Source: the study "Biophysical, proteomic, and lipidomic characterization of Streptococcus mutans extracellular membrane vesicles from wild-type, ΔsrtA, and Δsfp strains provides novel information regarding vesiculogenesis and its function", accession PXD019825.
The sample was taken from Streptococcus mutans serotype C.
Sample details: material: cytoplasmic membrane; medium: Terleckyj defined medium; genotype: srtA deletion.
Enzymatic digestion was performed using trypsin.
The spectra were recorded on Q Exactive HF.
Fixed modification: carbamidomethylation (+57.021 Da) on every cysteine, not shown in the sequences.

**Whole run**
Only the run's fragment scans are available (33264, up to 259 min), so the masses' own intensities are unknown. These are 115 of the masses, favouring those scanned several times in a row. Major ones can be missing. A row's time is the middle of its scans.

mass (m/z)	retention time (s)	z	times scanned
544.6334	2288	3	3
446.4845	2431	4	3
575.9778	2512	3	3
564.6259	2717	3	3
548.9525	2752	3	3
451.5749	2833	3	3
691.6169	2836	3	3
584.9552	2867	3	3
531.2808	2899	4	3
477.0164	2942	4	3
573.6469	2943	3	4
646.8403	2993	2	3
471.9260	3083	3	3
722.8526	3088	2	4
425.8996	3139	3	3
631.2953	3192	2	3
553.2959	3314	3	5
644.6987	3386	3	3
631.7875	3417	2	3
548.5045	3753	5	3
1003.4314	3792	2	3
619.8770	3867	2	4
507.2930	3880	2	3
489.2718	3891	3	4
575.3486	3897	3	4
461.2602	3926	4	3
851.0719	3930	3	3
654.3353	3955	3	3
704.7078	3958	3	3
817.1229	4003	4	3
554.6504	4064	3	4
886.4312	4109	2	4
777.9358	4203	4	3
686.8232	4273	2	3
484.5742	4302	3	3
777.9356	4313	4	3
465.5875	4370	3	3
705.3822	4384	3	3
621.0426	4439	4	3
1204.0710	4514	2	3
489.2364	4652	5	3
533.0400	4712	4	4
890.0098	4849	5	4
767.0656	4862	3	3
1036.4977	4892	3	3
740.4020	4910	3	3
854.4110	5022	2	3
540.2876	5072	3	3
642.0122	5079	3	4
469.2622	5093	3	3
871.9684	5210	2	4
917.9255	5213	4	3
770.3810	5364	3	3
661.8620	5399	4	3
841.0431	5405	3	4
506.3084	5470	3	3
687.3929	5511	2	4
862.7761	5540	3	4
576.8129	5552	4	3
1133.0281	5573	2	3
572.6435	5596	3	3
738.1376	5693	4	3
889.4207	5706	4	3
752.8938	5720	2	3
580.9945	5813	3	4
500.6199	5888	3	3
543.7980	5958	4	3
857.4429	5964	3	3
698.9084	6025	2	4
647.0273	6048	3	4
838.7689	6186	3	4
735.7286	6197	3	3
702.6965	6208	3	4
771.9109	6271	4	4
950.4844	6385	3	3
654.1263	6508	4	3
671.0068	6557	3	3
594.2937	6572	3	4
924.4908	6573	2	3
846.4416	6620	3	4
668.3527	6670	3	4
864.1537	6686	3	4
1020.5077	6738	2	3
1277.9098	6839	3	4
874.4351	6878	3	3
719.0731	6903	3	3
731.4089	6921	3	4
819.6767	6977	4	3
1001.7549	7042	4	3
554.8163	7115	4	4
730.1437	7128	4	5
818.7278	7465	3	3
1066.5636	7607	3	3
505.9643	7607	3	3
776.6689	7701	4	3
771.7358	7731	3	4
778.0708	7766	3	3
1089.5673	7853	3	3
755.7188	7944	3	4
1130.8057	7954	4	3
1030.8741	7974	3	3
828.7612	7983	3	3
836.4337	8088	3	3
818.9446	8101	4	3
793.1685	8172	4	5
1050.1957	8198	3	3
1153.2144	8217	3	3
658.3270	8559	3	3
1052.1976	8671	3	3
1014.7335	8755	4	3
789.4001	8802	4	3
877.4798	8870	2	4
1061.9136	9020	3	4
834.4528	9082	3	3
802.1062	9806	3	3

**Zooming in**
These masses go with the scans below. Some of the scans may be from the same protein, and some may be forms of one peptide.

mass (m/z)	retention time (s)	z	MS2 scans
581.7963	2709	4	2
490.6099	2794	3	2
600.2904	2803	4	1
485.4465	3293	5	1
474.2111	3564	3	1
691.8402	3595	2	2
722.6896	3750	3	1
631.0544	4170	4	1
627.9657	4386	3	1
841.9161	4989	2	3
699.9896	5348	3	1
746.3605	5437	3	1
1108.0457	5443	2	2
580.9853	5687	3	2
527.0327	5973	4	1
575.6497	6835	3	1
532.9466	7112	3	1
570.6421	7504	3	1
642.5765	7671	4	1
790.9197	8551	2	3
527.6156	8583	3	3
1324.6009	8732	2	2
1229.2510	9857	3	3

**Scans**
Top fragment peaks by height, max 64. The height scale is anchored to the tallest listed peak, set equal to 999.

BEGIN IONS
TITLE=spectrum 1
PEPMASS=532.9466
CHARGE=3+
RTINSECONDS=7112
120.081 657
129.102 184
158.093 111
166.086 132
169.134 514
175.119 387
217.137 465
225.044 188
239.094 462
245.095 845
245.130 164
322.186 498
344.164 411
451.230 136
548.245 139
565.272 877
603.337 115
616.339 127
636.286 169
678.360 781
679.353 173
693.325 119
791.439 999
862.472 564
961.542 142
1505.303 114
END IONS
Identified fragments:
| m/z | ion |
|---|---|
| 120.081 | F immonium |
| 158.093 | y1-NH3 |
| 175.119 | y1 |
| 217.137 | a2 |
| 245.095 | int(PM[Oxidation]) |
| 245.130 | b2 |
| 322.186 | y2 |
| 344.164 | int(PM[Oxidation]V) |
| 451.230 | y3 |
| 548.245 | y4-NH3 |
| 565.272 | y4 |
| 636.286 | b5 |
| 678.360 | y5 |
| 791.439 | y6 |
| 862.472 | y7 |
| 961.542 | y8 |
First choice: IMFPM[Oxidation]VALLNEFR
ID confidence: 98%
Next best: none in contention

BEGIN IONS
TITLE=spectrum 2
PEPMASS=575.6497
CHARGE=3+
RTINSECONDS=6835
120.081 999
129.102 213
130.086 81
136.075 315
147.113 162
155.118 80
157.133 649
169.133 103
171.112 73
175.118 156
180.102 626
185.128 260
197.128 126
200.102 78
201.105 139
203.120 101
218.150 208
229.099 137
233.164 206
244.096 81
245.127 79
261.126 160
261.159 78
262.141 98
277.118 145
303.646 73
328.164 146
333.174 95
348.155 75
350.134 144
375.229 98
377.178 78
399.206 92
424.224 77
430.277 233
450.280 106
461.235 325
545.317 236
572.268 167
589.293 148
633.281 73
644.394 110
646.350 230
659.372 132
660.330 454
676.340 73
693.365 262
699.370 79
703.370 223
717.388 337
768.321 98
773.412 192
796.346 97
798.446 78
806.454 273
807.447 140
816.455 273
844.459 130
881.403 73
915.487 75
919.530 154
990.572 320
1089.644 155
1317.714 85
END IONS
Compared with scan 1, the neutral mass is about 128.11 Da heavier. Moved by the same mass: scan 1's y4 to 693.365 (y5 here), y5 to 806.454 (y6 here), y6 to 919.530 (y7 here), y7 to 990.572 (y8 here), y8 to 1089.644 (y9 here).
Identified fragments:
| m/z | ion |
|---|---|
| 120.081 | F immonium |
| 129.102 | y1-H2O |
| 130.086 | y1-NH3 |
| 147.113 | y1 |
| 197.128 | b2-CH4SO |
| 261.126 | b2 |
| 399.206 | int(PMVA) |
| 450.280 | y3 |
| 545.317 | y9++ |
| 659.372 | y11++ |
| 676.340 | y5-NH3 |
| 693.365 | y5 |
| 806.454 | y6 |
| 919.530 | y7 |
| 990.572 | y8 |
| 1089.644 | y9 |
| 1317.714 | y11 |
First choice: IM[Oxidation]FPMVALLNEFRK
ID confidence: 90%
Next best: none in contention

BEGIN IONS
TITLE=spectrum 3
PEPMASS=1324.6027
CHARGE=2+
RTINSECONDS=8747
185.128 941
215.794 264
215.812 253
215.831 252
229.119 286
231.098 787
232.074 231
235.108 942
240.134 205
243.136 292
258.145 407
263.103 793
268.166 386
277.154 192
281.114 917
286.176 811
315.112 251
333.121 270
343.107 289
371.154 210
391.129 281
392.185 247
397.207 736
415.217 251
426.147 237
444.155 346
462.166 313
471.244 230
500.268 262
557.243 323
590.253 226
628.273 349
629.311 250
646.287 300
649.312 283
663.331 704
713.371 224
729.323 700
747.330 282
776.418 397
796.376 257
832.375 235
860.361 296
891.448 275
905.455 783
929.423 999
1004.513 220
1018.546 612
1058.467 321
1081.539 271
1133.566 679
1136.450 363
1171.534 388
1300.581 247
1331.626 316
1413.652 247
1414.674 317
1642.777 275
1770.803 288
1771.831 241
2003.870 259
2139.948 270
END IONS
Identified fragments:
| m/z | ion |
|---|---|
| 185.128 | b2 |
| 229.119 | int(EV) |
| 231.098 | int(TE) |
| 232.074 | int(CA) |
| 240.134 | int(EK-H2O) |
| 258.145 | int(EK) |
| 263.103 | y2-H2O |
| 268.166 | b3-H2O |
| 277.154 | int(YI) |
| 281.114 | y2 |
| 286.176 | b3 |
| 315.112 | int(CAT-H2O) |
| 333.121 | int(CAT) |
| 391.129 | int(TEC) |
| 397.207 | b4-H2O |
| 415.217 | b4 |
| 462.166 | int(TECA) |
| 471.244 | int(EEVL) |
| 500.268 | int(ELEK) |
| 557.243 | b5-H2O |
| 628.273 | b6-H2O |
| 646.287 | b6 |
| 729.323 | b7-H2O |
| 747.330 | b7 |
| 860.361 | b8-H2O |
| 929.423 | y7 |
| 1058.467 | y8 |
| 1136.450 | b10 |
| 1171.534 | y9 |
| 1300.581 | y10 |
| 1413.652 | y11 |
| 1770.803 | y14 |
| 2139.948 | b18 |
First choice: ALTECATMEEVLELEKEYIDFD
ID confidence: 99%
Next best: none in contention

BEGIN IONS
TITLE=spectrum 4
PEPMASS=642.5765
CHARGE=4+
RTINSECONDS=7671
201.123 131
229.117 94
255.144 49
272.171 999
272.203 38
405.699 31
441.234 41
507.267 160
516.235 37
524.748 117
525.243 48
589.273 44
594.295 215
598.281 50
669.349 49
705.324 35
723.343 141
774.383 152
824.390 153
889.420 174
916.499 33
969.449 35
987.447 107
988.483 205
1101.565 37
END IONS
Identified fragments: nothing assigned
First choice: unassigned
Several fragments fit a peptide of similar m/z: GNPTLEVEVYTESGAFGR (3+, m/z 642.65): y5 507.267, y6 594.295, y7 723.343, y8 824.390, y9 987.447

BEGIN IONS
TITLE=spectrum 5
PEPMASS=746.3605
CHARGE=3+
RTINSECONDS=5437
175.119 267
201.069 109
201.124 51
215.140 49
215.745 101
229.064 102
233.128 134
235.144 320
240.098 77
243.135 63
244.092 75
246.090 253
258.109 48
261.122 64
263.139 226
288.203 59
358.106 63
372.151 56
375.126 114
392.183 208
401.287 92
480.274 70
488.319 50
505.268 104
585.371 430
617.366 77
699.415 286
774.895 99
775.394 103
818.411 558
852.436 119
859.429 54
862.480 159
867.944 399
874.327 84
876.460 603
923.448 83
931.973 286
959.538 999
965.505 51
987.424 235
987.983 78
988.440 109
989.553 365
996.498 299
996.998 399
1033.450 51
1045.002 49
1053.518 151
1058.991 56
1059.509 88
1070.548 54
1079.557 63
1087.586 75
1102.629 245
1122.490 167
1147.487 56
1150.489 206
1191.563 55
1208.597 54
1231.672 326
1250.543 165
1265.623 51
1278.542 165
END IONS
Identified fragments: nothing assigned
First choice: unidentified

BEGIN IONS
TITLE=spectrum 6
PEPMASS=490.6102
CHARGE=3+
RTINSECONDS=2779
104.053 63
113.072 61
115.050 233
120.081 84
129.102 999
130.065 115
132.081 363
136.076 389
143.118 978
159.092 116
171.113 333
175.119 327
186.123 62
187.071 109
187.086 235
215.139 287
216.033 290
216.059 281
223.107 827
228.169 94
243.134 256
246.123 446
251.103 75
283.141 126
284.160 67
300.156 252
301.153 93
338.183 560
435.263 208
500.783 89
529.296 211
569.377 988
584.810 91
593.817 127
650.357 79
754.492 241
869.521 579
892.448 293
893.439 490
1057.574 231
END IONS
Identified fragments:
| m/z | ion |
|---|---|
| 104.053 | M immonium |
| 143.118 | a2 |
| 171.113 | b2 |
| 175.119 | y1 |
| 300.156 | int(LEG) |
| 301.153 | int(N[Deamidated]GK) |
| 435.263 | y8++ |
| 500.783 | y9++ |
| 529.296 | y10++ |
| 569.377 | y5 |
| 584.810 | y11-H2O++ |
| 593.817 | y11++ |
| 650.357 | y12++ |
| 754.492 | y7 |
| 869.521 | y8 |
| 1057.574 | y10 |
First choice: AVLEGMN[Deamidated]GKPVVVR
ID confidence: 99%
Next best: none in contention

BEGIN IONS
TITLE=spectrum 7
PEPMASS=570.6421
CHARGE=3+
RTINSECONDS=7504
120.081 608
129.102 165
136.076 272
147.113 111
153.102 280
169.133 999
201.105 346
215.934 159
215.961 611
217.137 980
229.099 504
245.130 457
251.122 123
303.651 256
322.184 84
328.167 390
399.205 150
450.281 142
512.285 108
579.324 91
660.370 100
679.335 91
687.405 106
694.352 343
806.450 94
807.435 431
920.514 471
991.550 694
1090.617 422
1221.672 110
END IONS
Identified fragments:
| m/z | ion |
|---|---|
| 120.081 | F immonium |
| 129.102 | y1-H2O |
| 147.113 | y1 |
| 201.105 | int(PM-CO) |
| 217.137 | a2 |
| 229.099 | int(PM) |
| 245.130 | b2 |
| 328.167 | int(PMV) |
| 399.205 | int(PMVA) |
| 450.281 | y3 |
| 512.285 | int(PMVAL) |
| 579.324 | y4 |
| 694.352 | y5 |
| 807.435 | y6 |
| 920.514 | y7 |
| 991.550 | y8 |
| 1090.617 | y9 |
| 1221.672 | y10 |
First choice: IMFPMVALLN[Deamidated]EFRK
ID confidence: 99%
Next best: none in contention

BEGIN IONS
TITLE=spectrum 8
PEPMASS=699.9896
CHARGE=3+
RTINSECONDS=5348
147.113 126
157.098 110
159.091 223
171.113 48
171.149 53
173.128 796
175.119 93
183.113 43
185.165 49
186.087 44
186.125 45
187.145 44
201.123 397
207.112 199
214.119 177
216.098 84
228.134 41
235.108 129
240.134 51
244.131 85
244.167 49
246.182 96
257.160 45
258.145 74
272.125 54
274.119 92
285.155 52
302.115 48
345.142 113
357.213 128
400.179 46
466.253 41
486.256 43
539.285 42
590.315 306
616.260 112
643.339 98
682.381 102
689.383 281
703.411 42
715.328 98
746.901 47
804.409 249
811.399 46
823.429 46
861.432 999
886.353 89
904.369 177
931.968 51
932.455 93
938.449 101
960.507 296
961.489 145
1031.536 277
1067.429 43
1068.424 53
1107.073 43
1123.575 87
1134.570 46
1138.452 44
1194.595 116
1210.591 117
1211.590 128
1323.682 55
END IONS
Identified fragments:
| m/z | ion |
|---|---|
| 147.113 | y1 |
| 157.098 | int(GV) |
| 159.091 | W immonium |
| 171.113 | int(VA) |
| 186.125 | a3 |
| 207.112 | int(AY-CO) |
| 214.119 | b3 |
| 216.098 | int(SQ) |
| 228.134 | int(GVA) |
| 235.108 | int(AY) |
| 246.182 | y2 |
| 257.160 | a4 |
| 272.125 | int(VGD) |
| 285.155 | b4 |
| 345.142 | int(SQE) |
| 357.213 | y3-H2O |
| 400.179 | b5 |
| 486.256 | y4-NH3 |
| 590.315 | y5 |
| 689.383 | y6 |
| 804.409 | y7 |
| 861.432 | y8 |
| 886.353 | b9-H2O |
| 904.369 | b9 |
| 960.507 | y9 |
| 1031.536 | y10 |
| 1067.429 | b10 |
| 1068.424 | b10 M+1 |
| 1138.452 | b11 |
| 1194.595 | y11 |
First choice: GGVADSCWAYAVGDVSQEVK
ID confidence: 99%
Next best: none in contention

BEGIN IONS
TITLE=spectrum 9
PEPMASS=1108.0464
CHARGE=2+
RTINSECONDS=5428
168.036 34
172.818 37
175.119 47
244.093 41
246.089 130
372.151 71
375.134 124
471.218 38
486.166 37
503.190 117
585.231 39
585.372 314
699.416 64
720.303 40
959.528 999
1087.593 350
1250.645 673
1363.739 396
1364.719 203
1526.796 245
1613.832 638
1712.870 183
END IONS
Identified fragments:
| m/z | ion |
|---|---|
| 175.119 | y1 |
| 244.093 | int(NE) |
| 246.089 | b2 |
| 372.151 | int(NEQ) |
| 375.134 | b3 |
| 471.218 | int(NEQV) |
| 486.166 | b4-NH3 |
| 503.190 | b4 |
| 585.231 | b5-NH3 |
| 585.372 | y5 |
| 699.416 | y6 |
| 959.528 | y8 |
| 1087.593 | y9 |
| 1250.645 | y10 |
| 1363.739 | y11 |
| 1526.796 | y12 |
| 1613.832 | y13 |
First choice: MNEQVSYLYQPYNPSILR
ID confidence: 99%
Next best: none in contention

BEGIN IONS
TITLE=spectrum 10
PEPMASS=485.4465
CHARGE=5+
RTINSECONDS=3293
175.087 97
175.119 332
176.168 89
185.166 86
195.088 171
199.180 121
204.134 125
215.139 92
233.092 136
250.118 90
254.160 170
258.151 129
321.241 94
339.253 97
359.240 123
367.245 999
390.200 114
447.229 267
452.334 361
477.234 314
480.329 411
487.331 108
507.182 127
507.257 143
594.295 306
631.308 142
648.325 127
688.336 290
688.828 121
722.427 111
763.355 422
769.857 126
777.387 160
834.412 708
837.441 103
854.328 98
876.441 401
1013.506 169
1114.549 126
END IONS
Identified fragments:
| m/z | ion |
|---|---|
| 175.119 | y1 |
| 254.160 | b2 |
| 258.151 | y2-H2O |
| 339.253 | a3 |
| 367.245 | b3 |
| 452.334 | a4 |
| 480.329 | b4 |
| 507.257 | y8++ |
| 631.308 | y10++ |
| 648.325 | y5 |
| 688.336 | y11++ |
| 722.427 | b6 |
| 763.355 | y6 |
| 769.857 | y12++ |
| 876.441 | y7 |
| 1013.506 | y8 |
| 1114.549 | y9 |
First choice: RPLIQNYYNFTHIDDEKTR
ID confidence: 99%
Next best: none in contention

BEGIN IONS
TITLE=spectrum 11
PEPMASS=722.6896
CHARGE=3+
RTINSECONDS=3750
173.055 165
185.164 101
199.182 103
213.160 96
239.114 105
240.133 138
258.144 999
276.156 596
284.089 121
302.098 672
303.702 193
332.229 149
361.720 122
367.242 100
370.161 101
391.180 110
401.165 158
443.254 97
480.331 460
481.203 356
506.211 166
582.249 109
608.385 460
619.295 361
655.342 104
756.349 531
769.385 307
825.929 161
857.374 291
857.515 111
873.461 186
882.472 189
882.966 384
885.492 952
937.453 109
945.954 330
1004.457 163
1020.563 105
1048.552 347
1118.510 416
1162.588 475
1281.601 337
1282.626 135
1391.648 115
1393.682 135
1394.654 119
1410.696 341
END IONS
Relative to scan 10, the neutral mass is about 257.15 Da lighter. Shared peaks include that scan's b3 and b4. Moved by the same mass: that scan's y5 to 391.180 (y3 here), y6 to 506.211 (y4 here), y7 to 619.295 (y5 here), y8 to 756.349 (y6 here).
Identified fragments:
| m/z | ion |
|---|---|
| 239.114 | int(TH) |
| 258.144 | y2-H2O |
| 276.156 | y2 |
| 361.720 | b6++ |
| 367.242 | b3 |
| 370.161 | y6-NH3++ |
| 391.180 | y3 |
| 443.254 | b7++ |
| 480.331 | b4 |
| 481.203 | int(HIDD) |
| 506.211 | y4 |
| 608.385 | b5 |
| 619.295 | y5 |
| 655.342 | b10++ |
| 756.349 | y6 |
| 885.492 | b7 |
| 937.453 | b15-NH3++ |
| 945.954 | b15++ |
| 1004.457 | y8 |
| 1020.563 | a8 |
| 1048.552 | b8 |
| 1118.510 | y9 |
| 1162.588 | b9 |
| 1393.682 | b11-NH3 |
| 1410.696 | b11 |
First choice: RPLIQNYYNFTHIDDEK
ID confidence: 99%
Next best: none in contention

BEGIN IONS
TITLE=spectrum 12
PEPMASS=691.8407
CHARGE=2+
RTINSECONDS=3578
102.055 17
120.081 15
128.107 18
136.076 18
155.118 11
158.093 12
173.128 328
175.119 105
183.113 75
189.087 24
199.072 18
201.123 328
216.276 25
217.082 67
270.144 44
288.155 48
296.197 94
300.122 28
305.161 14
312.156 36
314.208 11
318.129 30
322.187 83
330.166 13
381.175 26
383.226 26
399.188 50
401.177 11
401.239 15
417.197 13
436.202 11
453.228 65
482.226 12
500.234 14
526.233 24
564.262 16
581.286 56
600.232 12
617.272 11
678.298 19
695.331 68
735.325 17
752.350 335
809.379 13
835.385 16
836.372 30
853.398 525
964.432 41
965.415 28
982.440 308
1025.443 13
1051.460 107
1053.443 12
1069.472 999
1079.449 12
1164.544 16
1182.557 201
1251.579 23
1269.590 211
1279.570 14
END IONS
Identified fragments:
| m/z | ion |
|---|---|
| 102.055 | E immonium |
| 120.081 | F immonium |
| 158.093 | y1-NH3 |
| 173.128 | a2 |
| 175.119 | y1 |
| 183.113 | b2-H2O |
| 189.087 | int(SE-CO) |
| 199.072 | int(SE-H2O) |
| 201.123 | b2 |
| 217.082 | int(SE) |
| 270.144 | int(SIS-H2O) |
| 288.155 | int(SIS) |
| 296.197 | b3-H2O |
| 300.122 | int(SET-H2O) |
| 305.161 | y2-NH3 |
| 312.156 | int(ISE-H2O) |
| 314.208 | b3 |
| 318.129 | int(SET) |
| 322.187 | y2 |
| 330.166 | int(ISE) |
| 383.226 | b4-H2O |
| 401.177 | int(TGNQ) |
| 401.239 | b4 |
| 417.197 | int(SISE) |
| 436.202 | y3-NH3 |
| 453.228 | y3 |
| 526.233 | y9-H2O++ |
| 564.262 | y4-NH3 |
| 581.286 | y4 |
| 678.298 | y5-NH3 |
| 695.331 | y5 |
| 735.325 | y6-NH3 |
| 752.350 | y6 |
| 835.385 | y7-H2O |
| 836.372 | y7-NH3 |
| 853.398 | y7 |
| 964.432 | y8-H2O |
| 965.415 | y8-NH3 |
| 982.440 | y8 |
| 1051.460 | y9-H2O |
| 1069.472 | y9 |
| 1164.544 | y10-H2O |
| 1182.557 | y10 |
| 1251.579 | y11-H2O |
| 1269.590 | y11 |
First choice: ISISETGNQMFR
ID confidence: 99%
Next best: none in contention

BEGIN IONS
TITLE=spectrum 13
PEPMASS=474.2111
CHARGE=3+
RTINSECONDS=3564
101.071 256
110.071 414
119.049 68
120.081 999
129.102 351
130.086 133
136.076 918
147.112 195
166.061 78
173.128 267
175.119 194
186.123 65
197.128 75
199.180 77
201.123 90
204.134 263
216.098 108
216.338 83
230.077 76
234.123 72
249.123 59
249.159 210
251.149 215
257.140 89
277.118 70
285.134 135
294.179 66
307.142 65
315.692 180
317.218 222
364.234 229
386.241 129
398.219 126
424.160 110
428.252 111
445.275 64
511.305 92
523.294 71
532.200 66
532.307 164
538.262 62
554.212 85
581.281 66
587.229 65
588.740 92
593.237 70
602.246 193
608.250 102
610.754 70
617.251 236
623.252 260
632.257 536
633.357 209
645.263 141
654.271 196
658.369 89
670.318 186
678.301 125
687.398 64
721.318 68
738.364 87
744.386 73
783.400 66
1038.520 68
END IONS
Identified fragments:
| m/z | ion |
|---|---|
| 101.071 | Q immonium |
| 120.081 | F immonium |
| 173.128 | a2 |
| 175.119 | y1 |
| 201.123 | b2 |
| 554.212 | y9++ |
| 581.281 | y4 |
| 602.246 | y10-NH3++ |
| 610.754 | y10++ |
| 645.263 | y11-H2O++ |
| 654.271 | y11++ |
| 678.301 | y5-NH3 |
First choice: ISISETGNQMFR and a calcium ion in place of two protons (+37.947 Da), position not fixed by the fragments
ID confidence: 40%
Next best: none in contention

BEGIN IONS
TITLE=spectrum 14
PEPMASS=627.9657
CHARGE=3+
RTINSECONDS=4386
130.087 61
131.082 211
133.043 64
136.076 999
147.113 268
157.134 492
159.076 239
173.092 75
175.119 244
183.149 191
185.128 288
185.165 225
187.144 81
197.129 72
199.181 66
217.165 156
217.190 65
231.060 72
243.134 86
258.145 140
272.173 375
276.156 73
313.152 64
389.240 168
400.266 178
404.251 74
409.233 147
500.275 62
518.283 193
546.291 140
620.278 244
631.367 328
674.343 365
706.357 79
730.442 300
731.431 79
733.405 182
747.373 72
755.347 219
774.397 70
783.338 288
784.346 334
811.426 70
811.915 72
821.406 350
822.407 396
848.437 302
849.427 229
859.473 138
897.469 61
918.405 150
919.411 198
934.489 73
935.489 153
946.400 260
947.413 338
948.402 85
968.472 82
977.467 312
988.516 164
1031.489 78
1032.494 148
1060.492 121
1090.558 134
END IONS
Identified fragments:
| m/z | ion |
|---|---|
| 130.087 | y1-NH3 |
| 133.043 | C(cam) immonium |
| 147.113 | y1 |
| 157.134 | a2 |
| 185.128 | b2 |
| 258.145 | y2-H2O |
| 276.156 | y2 |
| 389.240 | y3 |
| 500.275 | y4-H2O |
| 518.283 | y4 |
| 631.367 | y5 |
| 730.442 | y6 |
| 859.473 | y7 |
| 988.516 | y8 |
First choice: ALTECATM[Oxidation]EEVLELEK
ID confidence: 99%
Next best: none in contention

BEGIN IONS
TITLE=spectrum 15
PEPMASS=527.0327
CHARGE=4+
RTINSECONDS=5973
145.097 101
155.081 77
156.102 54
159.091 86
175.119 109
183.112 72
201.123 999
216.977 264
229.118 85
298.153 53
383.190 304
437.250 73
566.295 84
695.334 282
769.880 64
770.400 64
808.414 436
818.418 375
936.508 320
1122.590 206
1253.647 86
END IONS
Identified fragments:
| m/z | ion |
|---|---|
| 155.081 | int(PG) |
| 159.091 | W immonium |
| 175.119 | y1 |
| 201.123 | a2 |
| 229.118 | b2 |
| 383.190 | int(PGLD) |
| 437.250 | y3 |
| 566.295 | y4 |
| 695.334 | y5 |
| 769.880 | y12++ |
| 808.414 | y6 |
| 818.418 | y13++ |
| 936.508 | y7 |
| 1122.590 | y8 |
| 1253.647 | y9 |
First choice: DLIKPGLDMWKIEEYVR
ID confidence: 99%
Next best: none in contention

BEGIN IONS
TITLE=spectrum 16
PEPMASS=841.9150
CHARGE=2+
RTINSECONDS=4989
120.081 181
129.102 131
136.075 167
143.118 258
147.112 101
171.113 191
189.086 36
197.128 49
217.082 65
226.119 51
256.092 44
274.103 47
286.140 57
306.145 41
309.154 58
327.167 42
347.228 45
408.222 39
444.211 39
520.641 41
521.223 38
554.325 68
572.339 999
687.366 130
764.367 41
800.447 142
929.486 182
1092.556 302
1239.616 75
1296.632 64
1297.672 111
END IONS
Identified fragments:
| m/z | ion |
|---|---|
| 120.081 | F immonium |
| 129.102 | y1-H2O |
| 136.075 | Y immonium |
| 143.118 | a2 |
| 147.112 | y1 |
| 171.113 | b2 |
| 189.086 | int(DT-CO) |
| 217.082 | int(DT) |
| 226.119 | int(PQ) |
| 256.092 | int(DTG-H2O) |
| 274.103 | int(DTG) |
| 286.140 | b3 |
| 306.145 | int(TGF) |
| 309.154 | int(PQT-H2O) |
| 327.167 | int(PQT) |
| 347.228 | y3 |
| 444.211 | b5 |
| 521.223 | int(YELD) |
| 554.325 | y5-H2O |
| 572.339 | y5 |
| 687.366 | y6 |
| 800.447 | y7 |
| 929.486 | y8 |
| 1092.556 | y9 |
| 1239.616 | y10 |
| 1296.632 | y11 |
First choice: GLDTGFYELDPQTVK
ID confidence: 99%
Next best: none in contention

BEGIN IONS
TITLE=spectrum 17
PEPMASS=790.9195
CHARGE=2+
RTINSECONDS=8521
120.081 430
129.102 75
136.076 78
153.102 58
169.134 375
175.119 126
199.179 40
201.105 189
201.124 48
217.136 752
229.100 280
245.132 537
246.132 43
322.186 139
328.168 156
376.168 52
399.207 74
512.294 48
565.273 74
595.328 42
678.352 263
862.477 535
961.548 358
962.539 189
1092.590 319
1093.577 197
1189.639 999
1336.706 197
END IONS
Against scan 1, the neutral mass is about 15.99 Da lighter. Recurring here: scan 1's b2, y1, y2, y4, y5, y7 and y8.
Identified fragments:
| m/z | ion |
|---|---|
| 120.081 | F immonium |
| 175.119 | y1 |
| 201.105 | int(PM-CO) |
| 217.136 | a2 |
| 229.100 | int(PM) |
| 245.132 | b2 |
| 322.186 | y2 |
| 328.168 | int(PMV) |
| 376.168 | int(MFP) |
| 399.207 | int(PMVA) |
| 565.273 | y4 |
| 595.328 | y10++ |
| 678.352 | y5 |
| 862.477 | y7 |
| 961.548 | y8 |
| 1092.590 | y9 |
| 1189.639 | y10 |
| 1336.706 | y11 |
First choice: IMFPMVALLNEFR
ID confidence: 99%
Next best: none in contention

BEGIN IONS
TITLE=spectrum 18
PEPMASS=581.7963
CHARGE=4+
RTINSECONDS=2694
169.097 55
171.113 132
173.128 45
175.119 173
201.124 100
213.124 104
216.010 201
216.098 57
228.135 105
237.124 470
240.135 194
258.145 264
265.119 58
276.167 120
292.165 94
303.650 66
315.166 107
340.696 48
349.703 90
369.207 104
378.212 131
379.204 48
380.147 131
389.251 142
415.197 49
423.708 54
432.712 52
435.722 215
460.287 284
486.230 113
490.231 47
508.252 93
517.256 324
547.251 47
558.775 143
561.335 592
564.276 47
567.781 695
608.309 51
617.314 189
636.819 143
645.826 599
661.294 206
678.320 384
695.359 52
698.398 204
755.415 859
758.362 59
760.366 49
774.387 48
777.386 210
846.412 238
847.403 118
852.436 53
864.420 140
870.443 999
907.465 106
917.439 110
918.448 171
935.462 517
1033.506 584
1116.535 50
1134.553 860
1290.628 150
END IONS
Identified fragments: nothing assigned
First choice: none found

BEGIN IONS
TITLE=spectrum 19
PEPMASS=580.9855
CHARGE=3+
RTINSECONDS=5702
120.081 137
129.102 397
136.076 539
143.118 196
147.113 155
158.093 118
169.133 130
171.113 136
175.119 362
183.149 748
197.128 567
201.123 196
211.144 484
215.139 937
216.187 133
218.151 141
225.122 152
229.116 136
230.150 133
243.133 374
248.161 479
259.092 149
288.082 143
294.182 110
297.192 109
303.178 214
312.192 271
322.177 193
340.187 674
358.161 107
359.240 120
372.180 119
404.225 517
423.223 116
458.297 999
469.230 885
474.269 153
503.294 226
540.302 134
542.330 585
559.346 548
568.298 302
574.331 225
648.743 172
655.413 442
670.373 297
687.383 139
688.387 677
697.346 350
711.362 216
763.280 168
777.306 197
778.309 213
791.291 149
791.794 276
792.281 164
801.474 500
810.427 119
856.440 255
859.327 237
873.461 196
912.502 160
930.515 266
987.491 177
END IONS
Identified fragments:
| m/z | ion |
|---|---|
| 129.102 | y1-H2O |
| 147.113 | y1 |
| 201.123 | y2-NH3 |
| 218.151 | y2 |
| 288.082 | b3 |
| 542.330 | y6 |
| 655.413 | y7 |
| 856.440 | b8 |
| 987.491 | b9 |
First choice: DGDLLKVDMVLGGPIAK
ID confidence: 90%
Next best: none in contention
Likely also present: ELPLEEVEIETPITK (3+, m/z 580.65): b2 243.133, y2 248.161, b3 340.187, y4 458.297, y5 559.346, y6 688.387, y7 801.474, b7 810.427, y8 930.515

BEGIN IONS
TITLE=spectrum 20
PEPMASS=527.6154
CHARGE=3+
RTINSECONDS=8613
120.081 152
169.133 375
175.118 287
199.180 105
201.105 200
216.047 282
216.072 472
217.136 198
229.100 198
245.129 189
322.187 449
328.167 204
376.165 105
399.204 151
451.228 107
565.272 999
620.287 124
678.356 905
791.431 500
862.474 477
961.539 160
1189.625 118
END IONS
The same neutral mass as scan 17, at another charge, but 2 min later. Recurring here: that scan's b2, y1, y2, y4, y5, y7, y8 and y10.
Identified fragments:
| m/z | ion |
|---|---|
| 120.081 | F immonium |
| 175.118 | y1 |
| 201.105 | int(PM-CO) |
| 217.136 | a2 |
| 229.100 | int(PM) |
| 245.129 | b2 |
| 322.187 | y2 |
| 328.167 | int(PMV) |
| 376.165 | int(MFP) |
| 399.204 | int(PMVA) |
| 451.228 | y3 |
| 565.272 | y4 |
| 620.287 | b5 |
| 678.356 | y5 |
| 791.431 | y6 |
| 862.474 | y7 |
| 961.539 | y8 |
| 1189.625 | y10 |
First choice: IMFPMVALLNEFR
ID confidence: 99%
Next best: none in contention

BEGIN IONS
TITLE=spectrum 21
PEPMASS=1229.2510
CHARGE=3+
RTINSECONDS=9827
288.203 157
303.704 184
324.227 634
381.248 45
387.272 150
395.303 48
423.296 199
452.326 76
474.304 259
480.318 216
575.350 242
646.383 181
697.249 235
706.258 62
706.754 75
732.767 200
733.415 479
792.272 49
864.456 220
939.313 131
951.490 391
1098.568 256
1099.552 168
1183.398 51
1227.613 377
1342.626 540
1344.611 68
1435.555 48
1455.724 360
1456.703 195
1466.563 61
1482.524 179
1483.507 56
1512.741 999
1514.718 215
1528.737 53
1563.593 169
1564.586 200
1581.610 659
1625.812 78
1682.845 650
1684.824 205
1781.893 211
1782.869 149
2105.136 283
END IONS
Identified fragments:
| m/z | ion |
|---|---|
| 288.203 | y2 |
| 324.227 | int(PLL) |
| 381.248 | int(AVPL) |
| 387.272 | y3 |
| 423.296 | int(VPLL) |
| 474.304 | y4 |
| 480.318 | int(PLLVG) |
| 575.350 | y5 |
| 646.383 | y6 |
| 733.415 | y7 |
| 792.272 | b7 |
| 864.456 | y8 |
| 939.313 | b8 |
| 951.490 | y9 |
| 1098.568 | y10 |
| 1227.613 | y11 |
| 1342.626 | y12 |
| 1455.724 | y13 |
| 1482.524 | b14 |
| 1512.741 | y14 |
| 1563.593 | b15-H2O |
| 1564.586 | b15-NH3 |
| 1581.610 | b15 |
| 1625.812 | y15 |
| 1682.845 | y16 |
| 1781.893 | y17 |
| 2105.136 | y20 |
First choice: WAGMCGEM[Oxidation]AGDQTAVPLLVGIGLDEFSMSATSVLR
ID confidence: 85%
Next best: WAGM[Oxidation]CGEMAGDQTAVPLLVGIGLDEFSMSATSVLR, probability 15%
Positional isomers that this scan does not fully resolve.

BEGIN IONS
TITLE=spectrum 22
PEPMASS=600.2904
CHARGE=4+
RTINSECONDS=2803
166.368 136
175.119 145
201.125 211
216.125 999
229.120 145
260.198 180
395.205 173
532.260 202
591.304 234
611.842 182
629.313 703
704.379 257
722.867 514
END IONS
Identified fragments:
| m/z | ion |
|---|---|
| 175.119 | y1 |
| 201.125 | a2 |
| 229.120 | b2 |
| 395.205 | y3 |
| 532.260 | y4 |
| 629.313 | y5 |
First choice: DLVGHGVGPTMHEEPNVPHYGR
ID confidence: 60%
Next best: none in contention

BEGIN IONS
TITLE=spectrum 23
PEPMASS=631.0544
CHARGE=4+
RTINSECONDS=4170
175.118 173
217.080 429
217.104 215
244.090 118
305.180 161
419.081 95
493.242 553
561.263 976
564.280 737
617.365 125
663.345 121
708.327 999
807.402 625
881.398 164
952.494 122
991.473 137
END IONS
Identified fragments: nothing assigned
First choice: none found

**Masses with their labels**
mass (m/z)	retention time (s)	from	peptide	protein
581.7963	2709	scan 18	unassigned	-
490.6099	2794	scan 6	AVLEGMN[Deamidated]GKPVVVR	ptsI
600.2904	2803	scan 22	DLVGHGVGPTMHEEPNVPHYGR (uncertain)	map, if the peptide is right
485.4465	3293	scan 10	RPLIQNYYNFTHIDDEKTR	Protease (Q8DUX5)
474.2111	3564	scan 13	ISISETGNQMFR with a calcium ion in place of two protons (+37.947 Da); the site is not settled (only a guess)	ptsI, if the peptide is right
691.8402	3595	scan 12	ISISETGNQMFR	ptsI
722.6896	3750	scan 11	RPLIQNYYNFTHIDDEK	Protease (Q8DUX5)
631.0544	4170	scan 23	unassigned	-
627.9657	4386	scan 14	ALTECATM[Oxidation]EEVLELEK	ptsI
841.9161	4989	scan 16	GLDTGFYELDPQTVK	Protease (Q8DUX5)
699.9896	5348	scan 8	GGVADSCWAYAVGDVSQEVK	map
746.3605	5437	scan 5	unassigned	-
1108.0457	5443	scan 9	MNEQVSYLYQPYNPSILR	ptsI
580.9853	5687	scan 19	DGDLLKVDMVLGGPIAK	map
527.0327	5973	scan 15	DLIKPGLDMWKIEEYVR	map
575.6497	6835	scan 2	IM[Oxidation]FPMVALLNEFRK	ptsI
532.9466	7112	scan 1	IMFPM[Oxidation]VALLNEFR	ptsI
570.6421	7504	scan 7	IMFPMVALLN[Deamidated]EFRK	ptsI
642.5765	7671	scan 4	unassigned	-
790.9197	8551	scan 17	IMFPMVALLNEFR	ptsI
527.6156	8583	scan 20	IMFPMVALLNEFR	ptsI
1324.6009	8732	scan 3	ALTECATMEEVLELEKEYIDFD	ptsI
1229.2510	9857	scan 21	WAGMCGEM[Oxidation]AGDQTAVPLLVGIGLDEFSMSATSVLR (site uncertain)	ptsI

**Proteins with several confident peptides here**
- Scans 1, 2, 3, 6, 7, 9, 12, 14, 17, 20 and 21: 8 peptides of Phosphoenolpyruvate-protein phosphotransferase (ptsI, P45595). These scans cover residues 321-334, 364-375, 392-405, 470-487, 502-536 and 556-577 of its 577 residues. Scan 13 may belong here too.
- Scans 8, 15 and 19: 3 peptides of Methionine aminopeptidase (map, A0AAX1K346). These scans cover residues 29-45, 91-107 and 132-151 of its 286 residues. Scan 22 may belong here too.
- Scans 10, 11 and 16: 3 peptides of Protease (SMU_759, Q8DUX5). These scans cover residues 174-192 and 294-308 of its 308 residues.